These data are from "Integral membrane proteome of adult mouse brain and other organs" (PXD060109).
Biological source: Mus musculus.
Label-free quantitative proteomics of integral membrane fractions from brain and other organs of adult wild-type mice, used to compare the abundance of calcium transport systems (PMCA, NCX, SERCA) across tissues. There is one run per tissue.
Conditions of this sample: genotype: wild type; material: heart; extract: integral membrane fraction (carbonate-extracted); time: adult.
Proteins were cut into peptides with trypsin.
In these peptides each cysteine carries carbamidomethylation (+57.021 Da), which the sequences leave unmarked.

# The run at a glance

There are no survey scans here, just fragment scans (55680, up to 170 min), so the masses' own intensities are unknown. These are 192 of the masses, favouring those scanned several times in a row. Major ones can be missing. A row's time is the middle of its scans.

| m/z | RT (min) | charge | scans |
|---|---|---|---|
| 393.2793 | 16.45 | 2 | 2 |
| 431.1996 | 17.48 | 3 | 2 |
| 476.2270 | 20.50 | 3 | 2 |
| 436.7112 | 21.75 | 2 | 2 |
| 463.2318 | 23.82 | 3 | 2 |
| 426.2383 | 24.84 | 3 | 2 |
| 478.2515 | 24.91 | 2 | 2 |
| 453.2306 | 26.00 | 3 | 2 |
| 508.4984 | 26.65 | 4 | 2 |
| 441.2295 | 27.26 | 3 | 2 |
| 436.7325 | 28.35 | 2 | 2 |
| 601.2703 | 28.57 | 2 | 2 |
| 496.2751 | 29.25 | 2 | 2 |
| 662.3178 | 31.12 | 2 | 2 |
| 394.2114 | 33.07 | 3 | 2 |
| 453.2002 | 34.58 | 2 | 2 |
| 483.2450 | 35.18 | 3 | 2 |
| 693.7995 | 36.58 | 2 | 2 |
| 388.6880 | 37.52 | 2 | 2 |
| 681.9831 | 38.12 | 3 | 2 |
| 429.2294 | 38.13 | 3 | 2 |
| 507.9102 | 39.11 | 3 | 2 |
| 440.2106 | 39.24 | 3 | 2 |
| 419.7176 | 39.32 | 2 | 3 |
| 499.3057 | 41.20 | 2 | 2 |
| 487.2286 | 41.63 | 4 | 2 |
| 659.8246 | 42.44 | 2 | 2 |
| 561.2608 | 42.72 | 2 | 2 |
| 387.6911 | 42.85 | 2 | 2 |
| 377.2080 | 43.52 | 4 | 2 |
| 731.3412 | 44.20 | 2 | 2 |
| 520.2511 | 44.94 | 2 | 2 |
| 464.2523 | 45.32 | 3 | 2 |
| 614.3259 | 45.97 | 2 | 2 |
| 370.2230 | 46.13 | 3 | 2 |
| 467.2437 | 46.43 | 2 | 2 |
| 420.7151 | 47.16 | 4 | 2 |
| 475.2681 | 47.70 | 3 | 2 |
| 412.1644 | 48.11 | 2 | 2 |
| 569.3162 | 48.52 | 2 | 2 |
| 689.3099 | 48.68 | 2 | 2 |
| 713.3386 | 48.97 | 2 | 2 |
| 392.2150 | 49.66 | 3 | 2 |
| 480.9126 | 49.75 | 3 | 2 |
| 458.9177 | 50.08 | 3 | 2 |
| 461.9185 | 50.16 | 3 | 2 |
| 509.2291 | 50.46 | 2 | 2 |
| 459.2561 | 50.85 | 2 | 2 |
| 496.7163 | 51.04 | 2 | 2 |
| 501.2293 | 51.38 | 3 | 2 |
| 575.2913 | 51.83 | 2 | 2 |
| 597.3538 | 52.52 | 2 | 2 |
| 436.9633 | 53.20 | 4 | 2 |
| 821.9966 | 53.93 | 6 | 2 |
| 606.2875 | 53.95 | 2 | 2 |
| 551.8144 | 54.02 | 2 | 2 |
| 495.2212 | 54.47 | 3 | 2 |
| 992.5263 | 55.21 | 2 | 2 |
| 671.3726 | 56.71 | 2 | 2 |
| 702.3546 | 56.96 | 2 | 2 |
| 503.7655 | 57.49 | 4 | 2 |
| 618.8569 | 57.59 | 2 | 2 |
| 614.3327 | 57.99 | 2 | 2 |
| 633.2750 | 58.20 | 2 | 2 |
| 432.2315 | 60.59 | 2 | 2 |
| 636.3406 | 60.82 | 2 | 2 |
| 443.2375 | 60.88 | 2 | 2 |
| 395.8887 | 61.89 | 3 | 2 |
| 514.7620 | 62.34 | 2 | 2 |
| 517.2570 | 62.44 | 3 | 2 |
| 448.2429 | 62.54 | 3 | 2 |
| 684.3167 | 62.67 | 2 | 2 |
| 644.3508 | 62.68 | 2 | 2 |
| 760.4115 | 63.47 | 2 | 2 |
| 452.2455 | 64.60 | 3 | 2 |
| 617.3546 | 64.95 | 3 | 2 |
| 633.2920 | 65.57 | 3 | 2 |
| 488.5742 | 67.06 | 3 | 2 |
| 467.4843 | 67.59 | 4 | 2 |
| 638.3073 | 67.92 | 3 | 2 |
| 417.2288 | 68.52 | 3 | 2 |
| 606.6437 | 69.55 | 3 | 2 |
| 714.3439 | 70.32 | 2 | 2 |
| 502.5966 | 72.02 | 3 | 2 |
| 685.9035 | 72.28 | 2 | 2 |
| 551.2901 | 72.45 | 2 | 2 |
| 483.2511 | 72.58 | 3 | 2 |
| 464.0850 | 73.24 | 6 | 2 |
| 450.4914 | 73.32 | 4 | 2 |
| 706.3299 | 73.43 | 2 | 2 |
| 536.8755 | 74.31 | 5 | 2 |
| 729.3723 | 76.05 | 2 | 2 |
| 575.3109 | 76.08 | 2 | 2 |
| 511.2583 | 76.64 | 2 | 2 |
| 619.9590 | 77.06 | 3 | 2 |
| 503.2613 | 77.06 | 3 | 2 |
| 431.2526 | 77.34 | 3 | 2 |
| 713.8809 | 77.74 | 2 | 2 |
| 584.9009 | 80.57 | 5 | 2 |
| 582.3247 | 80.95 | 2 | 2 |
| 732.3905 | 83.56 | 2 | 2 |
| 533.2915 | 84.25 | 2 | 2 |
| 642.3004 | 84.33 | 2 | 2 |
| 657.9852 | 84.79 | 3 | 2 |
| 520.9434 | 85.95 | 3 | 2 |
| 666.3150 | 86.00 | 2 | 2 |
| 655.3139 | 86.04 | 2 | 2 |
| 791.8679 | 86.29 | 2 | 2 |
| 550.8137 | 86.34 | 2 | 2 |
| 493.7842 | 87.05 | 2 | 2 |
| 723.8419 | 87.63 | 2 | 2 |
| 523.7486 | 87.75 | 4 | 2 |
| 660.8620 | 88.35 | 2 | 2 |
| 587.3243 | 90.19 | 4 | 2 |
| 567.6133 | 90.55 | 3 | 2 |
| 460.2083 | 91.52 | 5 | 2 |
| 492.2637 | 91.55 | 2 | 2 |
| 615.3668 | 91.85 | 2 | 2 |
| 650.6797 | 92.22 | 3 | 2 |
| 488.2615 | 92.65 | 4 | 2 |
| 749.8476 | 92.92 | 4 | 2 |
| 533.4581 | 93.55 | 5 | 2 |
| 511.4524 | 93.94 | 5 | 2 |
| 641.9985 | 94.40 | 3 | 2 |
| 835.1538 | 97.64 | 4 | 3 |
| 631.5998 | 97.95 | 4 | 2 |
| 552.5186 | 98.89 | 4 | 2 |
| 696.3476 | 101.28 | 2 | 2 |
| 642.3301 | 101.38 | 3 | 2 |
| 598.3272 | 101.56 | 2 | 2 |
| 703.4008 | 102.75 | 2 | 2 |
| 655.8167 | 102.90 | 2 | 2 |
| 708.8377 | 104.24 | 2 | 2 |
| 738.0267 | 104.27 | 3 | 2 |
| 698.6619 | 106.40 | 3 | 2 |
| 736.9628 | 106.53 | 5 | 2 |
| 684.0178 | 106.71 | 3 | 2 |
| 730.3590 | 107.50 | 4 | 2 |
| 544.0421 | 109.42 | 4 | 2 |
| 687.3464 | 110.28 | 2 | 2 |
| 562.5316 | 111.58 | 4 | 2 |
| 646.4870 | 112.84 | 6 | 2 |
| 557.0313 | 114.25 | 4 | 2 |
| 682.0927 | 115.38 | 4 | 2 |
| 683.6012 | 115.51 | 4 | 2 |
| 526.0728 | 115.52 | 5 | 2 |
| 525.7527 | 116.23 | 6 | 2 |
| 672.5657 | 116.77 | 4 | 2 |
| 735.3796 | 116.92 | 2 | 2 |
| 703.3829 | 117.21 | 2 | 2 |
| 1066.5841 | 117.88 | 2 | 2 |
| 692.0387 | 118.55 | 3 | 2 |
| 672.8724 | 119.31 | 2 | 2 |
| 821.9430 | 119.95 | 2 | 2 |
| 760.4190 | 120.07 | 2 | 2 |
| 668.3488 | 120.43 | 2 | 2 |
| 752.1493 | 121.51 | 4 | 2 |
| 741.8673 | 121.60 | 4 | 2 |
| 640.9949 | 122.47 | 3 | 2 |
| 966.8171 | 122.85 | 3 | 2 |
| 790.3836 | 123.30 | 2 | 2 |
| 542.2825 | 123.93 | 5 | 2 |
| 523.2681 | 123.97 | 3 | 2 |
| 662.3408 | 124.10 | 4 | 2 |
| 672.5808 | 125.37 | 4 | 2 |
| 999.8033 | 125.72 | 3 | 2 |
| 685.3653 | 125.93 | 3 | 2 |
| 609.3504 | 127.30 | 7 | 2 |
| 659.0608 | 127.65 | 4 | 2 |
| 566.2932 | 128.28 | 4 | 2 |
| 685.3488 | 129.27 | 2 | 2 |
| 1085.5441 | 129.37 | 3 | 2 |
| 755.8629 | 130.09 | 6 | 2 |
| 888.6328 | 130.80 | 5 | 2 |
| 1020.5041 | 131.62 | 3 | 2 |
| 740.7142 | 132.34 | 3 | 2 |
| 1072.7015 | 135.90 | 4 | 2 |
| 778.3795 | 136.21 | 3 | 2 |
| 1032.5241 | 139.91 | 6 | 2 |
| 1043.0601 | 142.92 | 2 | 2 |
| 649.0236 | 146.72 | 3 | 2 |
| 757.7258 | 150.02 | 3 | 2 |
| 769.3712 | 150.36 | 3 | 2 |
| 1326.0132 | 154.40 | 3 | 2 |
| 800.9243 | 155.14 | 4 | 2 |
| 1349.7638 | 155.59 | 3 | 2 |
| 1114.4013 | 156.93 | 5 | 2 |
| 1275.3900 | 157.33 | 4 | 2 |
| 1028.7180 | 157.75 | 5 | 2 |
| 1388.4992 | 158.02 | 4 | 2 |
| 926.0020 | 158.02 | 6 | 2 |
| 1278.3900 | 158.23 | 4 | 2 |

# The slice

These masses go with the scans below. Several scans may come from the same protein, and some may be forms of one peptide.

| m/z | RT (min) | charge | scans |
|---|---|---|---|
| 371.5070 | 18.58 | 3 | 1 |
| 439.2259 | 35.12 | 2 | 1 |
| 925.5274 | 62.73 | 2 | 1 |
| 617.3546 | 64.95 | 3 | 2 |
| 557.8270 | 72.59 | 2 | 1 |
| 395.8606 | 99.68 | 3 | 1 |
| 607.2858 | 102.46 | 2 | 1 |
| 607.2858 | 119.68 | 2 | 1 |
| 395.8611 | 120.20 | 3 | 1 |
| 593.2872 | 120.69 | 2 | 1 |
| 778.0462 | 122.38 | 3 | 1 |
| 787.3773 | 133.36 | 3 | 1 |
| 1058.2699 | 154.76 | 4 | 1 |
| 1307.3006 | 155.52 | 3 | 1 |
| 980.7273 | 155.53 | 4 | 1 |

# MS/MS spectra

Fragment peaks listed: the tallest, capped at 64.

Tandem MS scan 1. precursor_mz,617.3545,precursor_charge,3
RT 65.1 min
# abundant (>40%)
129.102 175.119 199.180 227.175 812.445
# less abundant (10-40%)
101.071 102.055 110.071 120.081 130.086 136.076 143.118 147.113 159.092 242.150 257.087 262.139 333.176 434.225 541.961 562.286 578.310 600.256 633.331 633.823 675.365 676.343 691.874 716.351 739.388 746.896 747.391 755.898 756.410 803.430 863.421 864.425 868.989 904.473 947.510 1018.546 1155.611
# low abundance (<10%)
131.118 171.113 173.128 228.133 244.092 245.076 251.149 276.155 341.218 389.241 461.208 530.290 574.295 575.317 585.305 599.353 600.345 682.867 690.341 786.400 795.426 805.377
Best candidate: LLLQVQAS[Dehydrated]SKQISPEAR
P(correct): 10%
Also possible: LLLQVQASS[Dehydrated]KQISPEAR (confidence 10%); LLLQVQASSKQIS[Dehydrated]PEAR (confidence 10%); LLLQVQASSKQISPE[Dehydrated]AR (confidence 5%)
Fragment matches (first sequence): 199.180 is a2, 812.445 is y15²⁺, 227.175 is b2, 175.119 is y1, 691.874 is y13²⁺, 747.391 is y14-NH3²⁺, 755.898 is y14²⁺, 242.150 is LQ internal, 868.989 is y16²⁺, 578.310 is y11²⁺, 746.896 is y14-H2O²⁺, 633.823 is y12-NH3²⁺, 1155.611 is y11, 102.055 is E immonium, 101.071 is Q immonium, 633.331 is y12-H2O²⁺, 228.133 is QV internal, 341.218 is LQV internal, 682.867 is y13-H2O²⁺

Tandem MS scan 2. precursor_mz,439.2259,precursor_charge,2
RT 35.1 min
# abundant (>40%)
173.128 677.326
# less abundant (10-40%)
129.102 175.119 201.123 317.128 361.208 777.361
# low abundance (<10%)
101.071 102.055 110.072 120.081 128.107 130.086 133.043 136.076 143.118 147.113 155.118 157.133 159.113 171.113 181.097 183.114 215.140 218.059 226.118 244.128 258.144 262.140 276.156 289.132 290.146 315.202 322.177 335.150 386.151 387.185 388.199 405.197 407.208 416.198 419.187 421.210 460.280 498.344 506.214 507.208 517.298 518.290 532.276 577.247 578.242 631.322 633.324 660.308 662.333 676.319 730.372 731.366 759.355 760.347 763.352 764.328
Best candidate: TVCGVVS[Formyl]K
P(correct): 90%
Fragment matches: 173.128 is a2, 677.326 is y6, 317.128 is VCG internal, 129.102 is y1-H2O, 201.123 is b2, 361.208 is y3, 517.298 is y5, 147.113 is y1, 133.043 is C(cam) immonium, 262.140 is y2, 130.086 is y1-NH3, 416.198 is VCGV internal, 218.059 is CG internal, 183.114 is b2-H2O, 244.128 is y2-H2O, 660.308 is y6-NH3, 460.280 is y4

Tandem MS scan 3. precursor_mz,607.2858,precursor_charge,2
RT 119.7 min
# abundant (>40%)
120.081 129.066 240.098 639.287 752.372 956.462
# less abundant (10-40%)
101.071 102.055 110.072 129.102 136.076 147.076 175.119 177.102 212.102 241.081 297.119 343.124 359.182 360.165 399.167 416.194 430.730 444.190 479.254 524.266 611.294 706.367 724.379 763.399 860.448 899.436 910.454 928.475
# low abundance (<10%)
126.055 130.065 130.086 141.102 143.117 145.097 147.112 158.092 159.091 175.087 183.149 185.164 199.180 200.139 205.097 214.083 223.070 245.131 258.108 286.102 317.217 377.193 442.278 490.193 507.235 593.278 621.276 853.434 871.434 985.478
Best candidate: EQGFLS[Formyl]YWR
P(correct): 90%
Fragment matches: 120.081 is F immonium, 956.462 is y7, 639.287 is y4, 752.372 is y5, 240.098 is b2-H2O, 175.119 is y1, 136.076 is Y immonium, 297.119 is b3-H2O, 177.102 is GF-CO internal, 102.055 is a1, 524.266 is y3, 101.071 is Q immonium, 899.436 is y6, 444.190 is b4-H2O, 241.081 is b2-NH3, 158.092 is y1-NH3, 258.108 is b2, 621.276 is y4-H2O, 159.091 is W immonium, 507.235 is y3-NH3, 205.097 is GF internal

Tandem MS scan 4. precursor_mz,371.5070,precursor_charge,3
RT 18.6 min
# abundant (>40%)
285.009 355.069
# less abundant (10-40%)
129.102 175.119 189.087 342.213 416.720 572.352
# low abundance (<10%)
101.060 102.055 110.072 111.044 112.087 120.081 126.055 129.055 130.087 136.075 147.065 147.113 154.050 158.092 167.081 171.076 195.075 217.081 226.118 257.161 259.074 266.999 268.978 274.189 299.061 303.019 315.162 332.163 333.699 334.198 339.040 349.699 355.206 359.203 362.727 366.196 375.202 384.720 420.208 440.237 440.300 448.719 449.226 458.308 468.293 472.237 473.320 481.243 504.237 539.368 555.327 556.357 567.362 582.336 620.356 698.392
Best candidate: SEM[Oxidation]EM[Oxidation]GLRK
P(correct): 90%
Fragment matches: 129.102 is y1-H2O, 189.087 is a2, 416.720 is y7-CH4SO²⁺, 473.320 is y4, 147.113 is y1, 448.719 is y7²⁺, 217.081 is b2, 130.087 is y1-NH3, 556.357 is y5-CH4SO, 102.055 is E immonium, 366.196 is y6-H2O²⁺, 112.087 is R-NH3 immonium, 620.356 is y5, 504.237 is y8-H2O²⁺, 375.202 is y6²⁺

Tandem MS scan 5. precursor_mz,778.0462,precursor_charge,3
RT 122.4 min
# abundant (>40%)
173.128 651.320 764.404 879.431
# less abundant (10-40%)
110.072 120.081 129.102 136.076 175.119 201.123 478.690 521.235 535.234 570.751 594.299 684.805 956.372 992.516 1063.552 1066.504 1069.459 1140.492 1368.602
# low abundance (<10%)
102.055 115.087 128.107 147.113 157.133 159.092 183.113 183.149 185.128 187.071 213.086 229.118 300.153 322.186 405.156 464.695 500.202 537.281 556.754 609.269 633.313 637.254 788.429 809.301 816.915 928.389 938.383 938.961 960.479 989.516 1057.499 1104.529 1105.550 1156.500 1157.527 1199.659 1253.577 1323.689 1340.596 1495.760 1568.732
Best candidate: SIPDGTEHGDFLALDLGGTNFR
P(correct): 99%
Fragment matches: 651.320 is y6, 173.128 is a2, 879.431 is y8, 764.404 is y7, 201.123 is b2, 594.299 is y5, 1066.504 is y20²⁺, 120.081 is F immonium, 992.516 is y9, 1063.552 is y10, 110.072 is H immonium, 175.119 is y1, 213.086 is PD internal, 1495.760 is y14, 229.118 is LD internal, 637.254 is PDGTEH internal, 300.153 is ALD internal, 185.128 is LA internal, 1057.499 is y20-H2O²⁺, 157.133 is LA-CO internal, 1156.500 is b11, 1340.596 is b13, 1323.689 is y12, 537.281 is y4, 816.915 is y15²⁺, 633.313 is y6-H2O, 102.055 is E immonium, 1568.732 is b15, 322.186 is y2, 183.113 is b2-H2O

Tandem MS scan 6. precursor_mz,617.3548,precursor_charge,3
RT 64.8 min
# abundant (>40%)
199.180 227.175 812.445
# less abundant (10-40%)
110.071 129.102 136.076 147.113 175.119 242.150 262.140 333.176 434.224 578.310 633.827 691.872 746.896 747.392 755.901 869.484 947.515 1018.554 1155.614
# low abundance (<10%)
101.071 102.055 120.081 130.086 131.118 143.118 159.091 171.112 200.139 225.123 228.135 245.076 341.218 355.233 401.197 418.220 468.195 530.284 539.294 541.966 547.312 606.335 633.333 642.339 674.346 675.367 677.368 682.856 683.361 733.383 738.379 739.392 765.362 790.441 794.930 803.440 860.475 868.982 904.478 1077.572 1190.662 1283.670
Best candidate: LLLQVQAS[Dehydrated]SKQISPEAR
P(correct): 10%
Also possible: LLLQVQASS[Dehydrated]KQISPEAR (confidence 10%); LLLQVQASSKQIS[Dehydrated]PEAR (confidence 10%); LLLQVQASSKQISPE[Dehydrated]AR (confidence 5%)
Fragment matches (first sequence): 199.180 is a2, 812.445 is y15²⁺, 227.175 is b2, 747.392 is y14-NH3²⁺, 242.150 is LQ internal, 691.872 is y13²⁺, 755.901 is y14²⁺, 633.827 is y12-NH3²⁺, 1155.614 is y11, 578.310 is y11²⁺, 746.896 is y14-H2O²⁺, 175.119 is y1, 869.484 is y16²⁺ M+1, 868.982 is y16²⁺, 633.333 is y12-H2O²⁺, 101.071 is Q immonium, 341.218 is LQV internal, 642.339 is y12²⁺, 860.475 is y16-NH3²⁺, 803.440 is y15-H2O²⁺, 541.966 is y15³⁺, 200.139 is QV-CO internal, 102.055 is E immonium, 228.135 is QV internal, 1283.670 is y12, 683.361 is y13-NH3²⁺, 355.233 is LLQ internal

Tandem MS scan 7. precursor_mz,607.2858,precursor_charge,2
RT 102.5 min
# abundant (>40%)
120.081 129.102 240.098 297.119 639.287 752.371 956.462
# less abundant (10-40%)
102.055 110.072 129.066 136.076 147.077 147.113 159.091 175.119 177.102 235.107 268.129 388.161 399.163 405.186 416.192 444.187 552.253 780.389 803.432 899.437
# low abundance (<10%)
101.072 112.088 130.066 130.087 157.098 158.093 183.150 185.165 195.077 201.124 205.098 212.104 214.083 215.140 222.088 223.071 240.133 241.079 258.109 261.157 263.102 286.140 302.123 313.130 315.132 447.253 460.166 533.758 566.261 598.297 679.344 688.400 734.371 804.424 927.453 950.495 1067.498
Best candidate: EQGFLS[Formyl]YWR
P(correct): 35%
Fragment matches: 120.081 is F immonium, 956.462 is y7, 752.371 is y5, 639.287 is y4, 240.098 is b2-H2O, 297.119 is b3-H2O, 136.076 is Y immonium, 177.102 is GF-CO internal, 899.437 is y6, 175.119 is y1, 102.055 is a1, 444.187 is b4-H2O, 159.091 is W immonium, 258.109 is b2, 533.758 is y8-H2O²⁺, 241.079 is b2-NH3, 1067.498 is y8-NH3, 734.371 is y5-H2O, 261.157 is FL internal, 315.132 is b3, 158.093 is y1-NH3, 112.088 is R-NH3 immonium, 101.072 is Q immonium, 205.098 is GF internal

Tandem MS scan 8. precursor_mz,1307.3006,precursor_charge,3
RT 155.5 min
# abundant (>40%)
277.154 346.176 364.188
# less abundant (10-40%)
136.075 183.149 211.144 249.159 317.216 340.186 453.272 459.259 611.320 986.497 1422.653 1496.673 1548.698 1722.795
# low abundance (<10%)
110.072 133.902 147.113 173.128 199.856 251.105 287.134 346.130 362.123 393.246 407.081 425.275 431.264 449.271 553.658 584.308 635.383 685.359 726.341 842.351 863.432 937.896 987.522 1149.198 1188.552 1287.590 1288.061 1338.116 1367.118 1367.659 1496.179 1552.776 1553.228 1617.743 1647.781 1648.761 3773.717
Best candidate: IYSIPLEIMQGTGDELFDHIVSCISDFLDYMGIK
P(correct): 90%
Fragment matches: 346.176 is b3-H2O, 364.188 is b3, 277.154 is b2, 249.159 is a2, 340.186 is PLE internal, 453.272 is IPLE internal, 136.075 is Y immonium, 211.144 is IP internal, 611.320 is y5, 183.149 is IP-CO internal, 459.259 is b4-H2O, 986.497 is y8, 1548.698 is y13, 317.216 is y3, 1647.781 is b15, 1188.552 is y10, 584.308 is PLEIM internal, 1338.116 is y23²⁺, 3773.717 is b33, 726.341 is y6, 147.113 is y1, 1496.179 is y26²⁺, 1287.590 is y22²⁺, 110.072 is H immonium, 287.134 is QGT internal

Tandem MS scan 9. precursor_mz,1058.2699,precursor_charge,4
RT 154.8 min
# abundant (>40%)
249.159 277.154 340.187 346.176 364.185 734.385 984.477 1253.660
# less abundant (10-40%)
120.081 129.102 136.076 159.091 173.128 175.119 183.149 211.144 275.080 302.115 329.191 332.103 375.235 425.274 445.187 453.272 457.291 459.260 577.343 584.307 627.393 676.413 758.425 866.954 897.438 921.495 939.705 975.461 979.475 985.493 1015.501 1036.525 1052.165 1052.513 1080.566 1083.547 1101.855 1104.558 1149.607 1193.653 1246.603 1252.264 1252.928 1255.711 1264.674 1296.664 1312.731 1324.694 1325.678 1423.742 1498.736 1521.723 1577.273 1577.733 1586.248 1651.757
Relative to scan 8, this peptide measures about 310.17 Da heavier. Shared peaks include that scan's b2 and b3. Moved by the same mass: scan 8's y1 to 457.291 (y4 here), y3 to 627.393 (y6 here), y5 to 921.495 (y8 here), y6 to 1036.525 (y9 here), y8 to 1296.664 (y11 here).
Best candidate: IYSIPLEIMQGTGDELFDHIVSCISDFLDYMGIKGPR
P(correct): 90%
Fragment matches: 346.176 is y9³⁺, 340.187 is PLE internal, 364.185 is b3, 277.154 is b2, 249.159 is a2, 453.272 is IPLE internal, 1036.525 is y9, 120.081 is F immonium, 136.076 is Y immonium, 921.495 is y8, 459.260 is b4-H2O, 329.191 is y3, 1521.723 is y27²⁺, 1296.664 is y11, 1498.736 is y13, 627.393 is y6, 1149.607 is y10, 979.475 is y17²⁺, 1104.558 is y19²⁺, 758.425 is y7, 584.307 is PLEIM internal, 175.119 is y1, 457.291 is y4

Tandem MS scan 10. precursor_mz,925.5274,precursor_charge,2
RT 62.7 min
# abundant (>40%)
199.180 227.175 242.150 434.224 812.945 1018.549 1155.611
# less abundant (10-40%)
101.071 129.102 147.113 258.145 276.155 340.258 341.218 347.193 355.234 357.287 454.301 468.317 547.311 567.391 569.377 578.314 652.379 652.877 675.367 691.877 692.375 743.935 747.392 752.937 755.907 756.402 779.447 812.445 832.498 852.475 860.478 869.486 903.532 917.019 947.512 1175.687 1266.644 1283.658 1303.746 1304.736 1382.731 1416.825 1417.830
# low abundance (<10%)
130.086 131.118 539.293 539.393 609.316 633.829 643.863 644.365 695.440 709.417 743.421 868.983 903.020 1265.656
Best candidate: LLLQVQASSKQIS[Dehydrated]PEAR
P(correct): 10%
Also possible: LLLQVQAS[Dehydrated]SKQISPEAR (confidence 10%); LLLQVQASS[Dehydrated]KQISPEAR (confidence 10%); LLLQVQASSKQISPE[Dehydrated]AR (confidence 5%)
Fragment matches (first sequence): 227.175 is b2, 1155.611 is y11, 812.945 is y15²⁺ M+1, 199.180 is a2, 1266.644 is y12-NH3, 812.445 is y15²⁺, 468.317 is b4, 917.019 is precursor-NH3²⁺, 340.258 is b3, 1382.731 is y13, 1283.658 is y12, 355.234 is LLQ internal, 454.301 is LLQV internal, 567.391 is b5, 341.218 is LQV internal, 756.402 is y14²⁺ M+1, 747.392 is y14-NH3²⁺, 860.478 is y16-NH3²⁺, 101.071 is Q immonium, 869.486 is y16²⁺ M+1, 692.375 is y13²⁺ M+1, 755.907 is y14²⁺, 578.314 is y11²⁺, 691.877 is y13²⁺, 633.829 is y12-NH3²⁺, 539.393 is a5, 695.440 is b6, 868.983 is y16²⁺, 1265.656 is y12-H2O

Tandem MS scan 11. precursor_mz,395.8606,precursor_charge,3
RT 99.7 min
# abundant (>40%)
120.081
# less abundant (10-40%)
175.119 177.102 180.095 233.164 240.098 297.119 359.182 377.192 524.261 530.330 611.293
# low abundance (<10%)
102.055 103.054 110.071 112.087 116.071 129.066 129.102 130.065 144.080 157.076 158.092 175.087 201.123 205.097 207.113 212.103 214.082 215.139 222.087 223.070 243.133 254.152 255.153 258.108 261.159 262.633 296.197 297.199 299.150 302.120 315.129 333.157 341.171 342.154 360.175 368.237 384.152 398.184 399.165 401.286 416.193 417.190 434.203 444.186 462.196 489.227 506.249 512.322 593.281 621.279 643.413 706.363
Against scan 3, the neutral mass is about 28.00 Da lighter. Shared peaks include that scan's b2, y1 and y3. Moved by the same mass: scan 3's y4 to 611.293.
Best candidate: EQGFLSYWR
P(correct): 99%
Fragment matches: 120.081 is F immonium, 611.293 is y4, 297.119 is b3-H2O, 175.119 is y1, 524.261 is y3, 240.098 is b2-H2O, 233.164 is FL-CO internal, 177.102 is GF-CO internal, 315.129 is b3, 258.108 is b2, 434.203 is a4, 444.186 is b4-H2O, 462.196 is b4, 593.281 is y4-H2O, 158.092 is y1-NH3, 261.159 is FL internal, 706.363 is y5-H2O, 506.249 is y3-H2O, 205.097 is GF internal, 262.633 is y3²⁺, 201.123 is LS internal, 102.055 is a1, 112.087 is R-NH3 immonium, 333.157 is QGF internal

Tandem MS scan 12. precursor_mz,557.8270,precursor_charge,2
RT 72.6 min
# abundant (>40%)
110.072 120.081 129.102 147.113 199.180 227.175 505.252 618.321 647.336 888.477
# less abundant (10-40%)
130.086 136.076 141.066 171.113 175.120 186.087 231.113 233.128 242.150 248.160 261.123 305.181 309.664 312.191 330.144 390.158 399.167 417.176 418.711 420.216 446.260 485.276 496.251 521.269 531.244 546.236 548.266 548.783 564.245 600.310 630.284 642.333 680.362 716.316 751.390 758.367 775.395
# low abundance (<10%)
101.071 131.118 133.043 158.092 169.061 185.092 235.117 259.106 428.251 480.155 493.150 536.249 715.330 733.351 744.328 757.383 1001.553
Best candidate: LLLQVQAS[Formyl]SK
P(correct): 45%
Also possible: LLLQVQASS[Formyl]K (confidence 45%)
Fragment matches (first sequence): 199.180 is a2, 888.477 is y8, 227.175 is b2, 129.102 is y1-H2O, 647.336 is y6, 147.113 is y1, 130.086 is y1-NH3, 775.395 is y7, 758.367 is y7-NH3, 548.266 is y5, 531.244 is y5-NH3, 1001.553 is y9, 101.071 is Q immonium, 757.383 is y7-H2O

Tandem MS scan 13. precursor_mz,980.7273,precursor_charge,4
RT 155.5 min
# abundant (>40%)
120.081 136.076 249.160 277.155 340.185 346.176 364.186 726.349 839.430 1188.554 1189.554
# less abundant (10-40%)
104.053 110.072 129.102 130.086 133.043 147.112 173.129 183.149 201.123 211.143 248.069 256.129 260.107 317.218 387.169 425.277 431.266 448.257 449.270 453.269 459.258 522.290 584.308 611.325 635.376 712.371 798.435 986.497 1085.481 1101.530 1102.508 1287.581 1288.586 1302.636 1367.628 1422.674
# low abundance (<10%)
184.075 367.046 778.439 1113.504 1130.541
Same neutral mass as scan 8, in a different charge state and at about the same time. Shared peaks include scan 8's b3, y1, y3, y5, y6, y8, y10 and y22²⁺.
Best candidate: IYSIPLEIMQGTGDELFDHIVSCISDFLDYMGIK
P(correct): 90%
Fragment matches: 346.176 is b3-H2O, 120.081 is F immonium, 340.185 is PLE internal, 249.160 is a2, 136.076 is Y immonium, 1189.554 is y10 M+1, 364.186 is b3, 1188.554 is y10, 277.155 is b2, 839.430 is y7, 726.349 is y6, 459.258 is b4-H2O, 453.269 is IPLE internal, 211.143 is IP internal, 147.112 is y1, 317.218 is y3, 986.497 is y8, 611.325 is y5, 798.435 is b7-H2O, 448.257 is y4, 173.129 is SI-CO internal, 183.149 is IP-CO internal, 1101.530 is y9, 104.053 is M immonium, 201.123 is SI internal, 133.043 is C(cam) immonium, 130.086 is y1-NH3, 1287.581 is y22²⁺, 260.107 is MQ internal, 712.371 is PLEIMQ internal, 110.072 is H immonium, 584.308 is PLEIM internal, 248.069 is SC internal, 129.102 is y1-H2O

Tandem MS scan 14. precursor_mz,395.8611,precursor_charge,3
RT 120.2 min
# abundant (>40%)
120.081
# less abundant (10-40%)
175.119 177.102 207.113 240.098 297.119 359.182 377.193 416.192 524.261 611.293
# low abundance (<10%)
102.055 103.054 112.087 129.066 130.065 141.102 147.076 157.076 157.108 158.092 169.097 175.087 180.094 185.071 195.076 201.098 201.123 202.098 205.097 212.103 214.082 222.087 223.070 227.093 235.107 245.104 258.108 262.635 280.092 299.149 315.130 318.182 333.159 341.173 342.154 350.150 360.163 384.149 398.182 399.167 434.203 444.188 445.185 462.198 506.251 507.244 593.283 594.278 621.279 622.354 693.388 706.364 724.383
Same precursor as scan 11, but 21 min later. The peaks in common include that scan's b2, b3, b4, y1, y3, y3²⁺ and y4.
Best candidate: EQGFLSYWR
P(correct): 99%
Fragment matches: 120.081 is F immonium, 611.293 is y4, 297.119 is b3-H2O, 524.261 is y3, 175.119 is y1, 240.098 is b2-H2O, 177.102 is GF-CO internal, 315.130 is b3, 593.283 is y4-H2O, 258.108 is b2, 158.092 is y1-NH3, 444.188 is b4-H2O, 462.198 is b4, 434.203 is a4, 506.251 is y3-H2O, 205.097 is GF internal, 706.364 is y5-H2O, 102.055 is a1, 112.087 is R-NH3 immonium, 724.383 is y5, 201.123 is LS internal, 318.182 is GFL internal, 262.635 is y3²⁺, 157.108 is y1-H2O, 350.150 is YW internal

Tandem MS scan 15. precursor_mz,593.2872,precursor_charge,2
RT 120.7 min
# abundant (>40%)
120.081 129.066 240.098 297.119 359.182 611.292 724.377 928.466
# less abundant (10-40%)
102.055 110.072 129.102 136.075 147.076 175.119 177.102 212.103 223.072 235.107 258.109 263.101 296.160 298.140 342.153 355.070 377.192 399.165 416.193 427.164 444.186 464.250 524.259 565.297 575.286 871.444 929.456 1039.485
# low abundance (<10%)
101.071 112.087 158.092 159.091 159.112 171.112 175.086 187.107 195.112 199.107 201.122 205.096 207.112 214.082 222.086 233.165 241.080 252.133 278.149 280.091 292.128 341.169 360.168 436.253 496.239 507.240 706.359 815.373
Same neutral mass as scan 11, at another charge, but 21 min later. The peaks in common include that scan's b2, y1, y3 and y4.
Best candidate: EQGFLSYWR
P(correct): 99%
Fragment matches: 928.466 is y7, 120.081 is F immonium, 611.292 is y4, 724.377 is y5, 297.119 is b3-H2O, 240.098 is b2-H2O, 175.119 is y1, 177.102 is GF-CO internal, 136.075 is Y immonium, 444.186 is b4-H2O, 102.055 is a1, 524.259 is y3, 871.444 is y6, 258.109 is b2, 575.286 is b5, 241.080 is b2-NH3, 201.122 is LS internal, 159.091 is W immonium, 101.071 is Q immonium, 706.359 is y5-H2O, 112.087 is R-NH3 immonium, 158.092 is y1-NH3, 507.240 is y3-NH3, 205.096 is GF internal

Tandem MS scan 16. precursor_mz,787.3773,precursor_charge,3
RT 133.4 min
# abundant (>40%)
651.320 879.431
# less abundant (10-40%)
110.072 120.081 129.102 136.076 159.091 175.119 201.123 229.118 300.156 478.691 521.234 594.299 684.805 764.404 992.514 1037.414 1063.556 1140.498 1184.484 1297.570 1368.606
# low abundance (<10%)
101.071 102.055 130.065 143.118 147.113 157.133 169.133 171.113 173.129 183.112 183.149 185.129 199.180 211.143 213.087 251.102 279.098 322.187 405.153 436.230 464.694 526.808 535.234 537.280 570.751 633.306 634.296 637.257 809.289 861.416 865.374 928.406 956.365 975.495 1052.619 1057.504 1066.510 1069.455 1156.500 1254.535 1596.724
Best candidate: S[Formyl]IPDGTEHGDFLALDLGGTNFR
P(correct): 50%
Also possible: [Formyl]-SIPDGTEHGDFLALDLGGTNFR (confidence 25%); SIPDGT[Formyl]EHGDFLALDLGGTNFR (confidence 10%)
Fragment matches (first sequence): 651.320 is y6, 879.431 is y8, 764.404 is y7, 594.299 is y5, 1184.484 is b11, 120.081 is F immonium, 1368.606 is b13, 201.123 is a2, 1297.570 is b12, 992.514 is y9, 229.118 is b2, 684.805 is b13²⁺, 1063.556 is y10, 110.072 is H immonium, 175.119 is y1, 1037.414 is b10, 300.156 is ALD internal, 157.133 is LA-CO internal, 1596.724 is b15, 185.129 is LA internal, 537.280 is y4, 213.087 is PD internal, 183.149 is IP-CO internal, 1066.510 is y20²⁺, 322.187 is y2, 171.113 is LG internal, 861.416 is y8-H2O, 633.306 is y6-H2O, 634.296 is y6-NH3, 1057.504 is y20-H2O²⁺, 143.118 is LG-CO internal, 436.230 is y3, 637.257 is PDGTEH internal, 102.055 is E immonium, 211.143 is IP internal, 865.374 is b8, 975.495 is y9-NH3

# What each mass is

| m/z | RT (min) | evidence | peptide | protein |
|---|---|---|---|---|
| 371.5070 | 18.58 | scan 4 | SEM[Oxidation]EM[Oxidation]GLRK | Hk1 |
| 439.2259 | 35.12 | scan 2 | TVCGVVS[Formyl]K | Hk1 |
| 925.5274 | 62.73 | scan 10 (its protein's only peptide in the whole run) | LLLQVQASSKQIS[Dehydrated]PEAR (only a guess) | Slc25a31, if the peptide is right (rests on one peptide) |
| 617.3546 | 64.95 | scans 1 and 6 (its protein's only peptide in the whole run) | LLLQVQAS[Dehydrated]SKQISPEAR (only a guess) | Slc25a31, if the peptide is right (rests on one peptide) |
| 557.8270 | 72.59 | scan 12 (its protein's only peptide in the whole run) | LLLQVQAS[Formyl]SK (site uncertain) | Slc25a31 (rests on one peptide) |
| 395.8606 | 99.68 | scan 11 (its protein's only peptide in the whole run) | EQGFLSYWR | Slc25a31 (rests on one peptide) |
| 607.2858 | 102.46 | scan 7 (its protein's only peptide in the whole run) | EQGFLS[Formyl]YWR (only a guess) | Slc25a31, if the peptide is right (rests on one peptide) |
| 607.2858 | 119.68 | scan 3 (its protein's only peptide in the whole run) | EQGFLS[Formyl]YWR | Slc25a31 (rests on one peptide) |
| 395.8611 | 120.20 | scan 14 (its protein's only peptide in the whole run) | EQGFLSYWR | Slc25a31 (rests on one peptide) |
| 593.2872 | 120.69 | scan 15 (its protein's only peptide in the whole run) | EQGFLSYWR | Slc25a31 (rests on one peptide) |
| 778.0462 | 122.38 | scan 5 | SIPDGTEHGDFLALDLGGTNFR | Hk1 |
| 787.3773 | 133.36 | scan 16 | S[Formyl]IPDGTEHGDFLALDLGGTNFR (site uncertain) | Hk1 |
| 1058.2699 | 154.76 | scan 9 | IYSIPLEIMQGTGDELFDHIVSCISDFLDYMGIKGPR | Hk1 |
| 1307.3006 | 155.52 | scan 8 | IYSIPLEIMQGTGDELFDHIVSCISDFLDYMGIK | Hk1 |
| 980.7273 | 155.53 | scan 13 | IYSIPLEIMQGTGDELFDHIVSCISDFLDYMGIK | Hk1 |

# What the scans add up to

- Scans 2, 4, 5, 8, 9, 13 and 16: 5 peptides of Hexokinase-1 (Hk1, P17710). These scans cover residues 549-557, 574-595, 615-651 and 877-884 of its 974 residues.
- Scans 3, 11, 12, 14 and 15: 2 peptides of ADP/ATP translocase 4 (Slc25a31, Q3V132). These scans cover residues 47-56 and 77-85 of its 320 residues. Scans 1, 6, 7 and 10 may belong here too.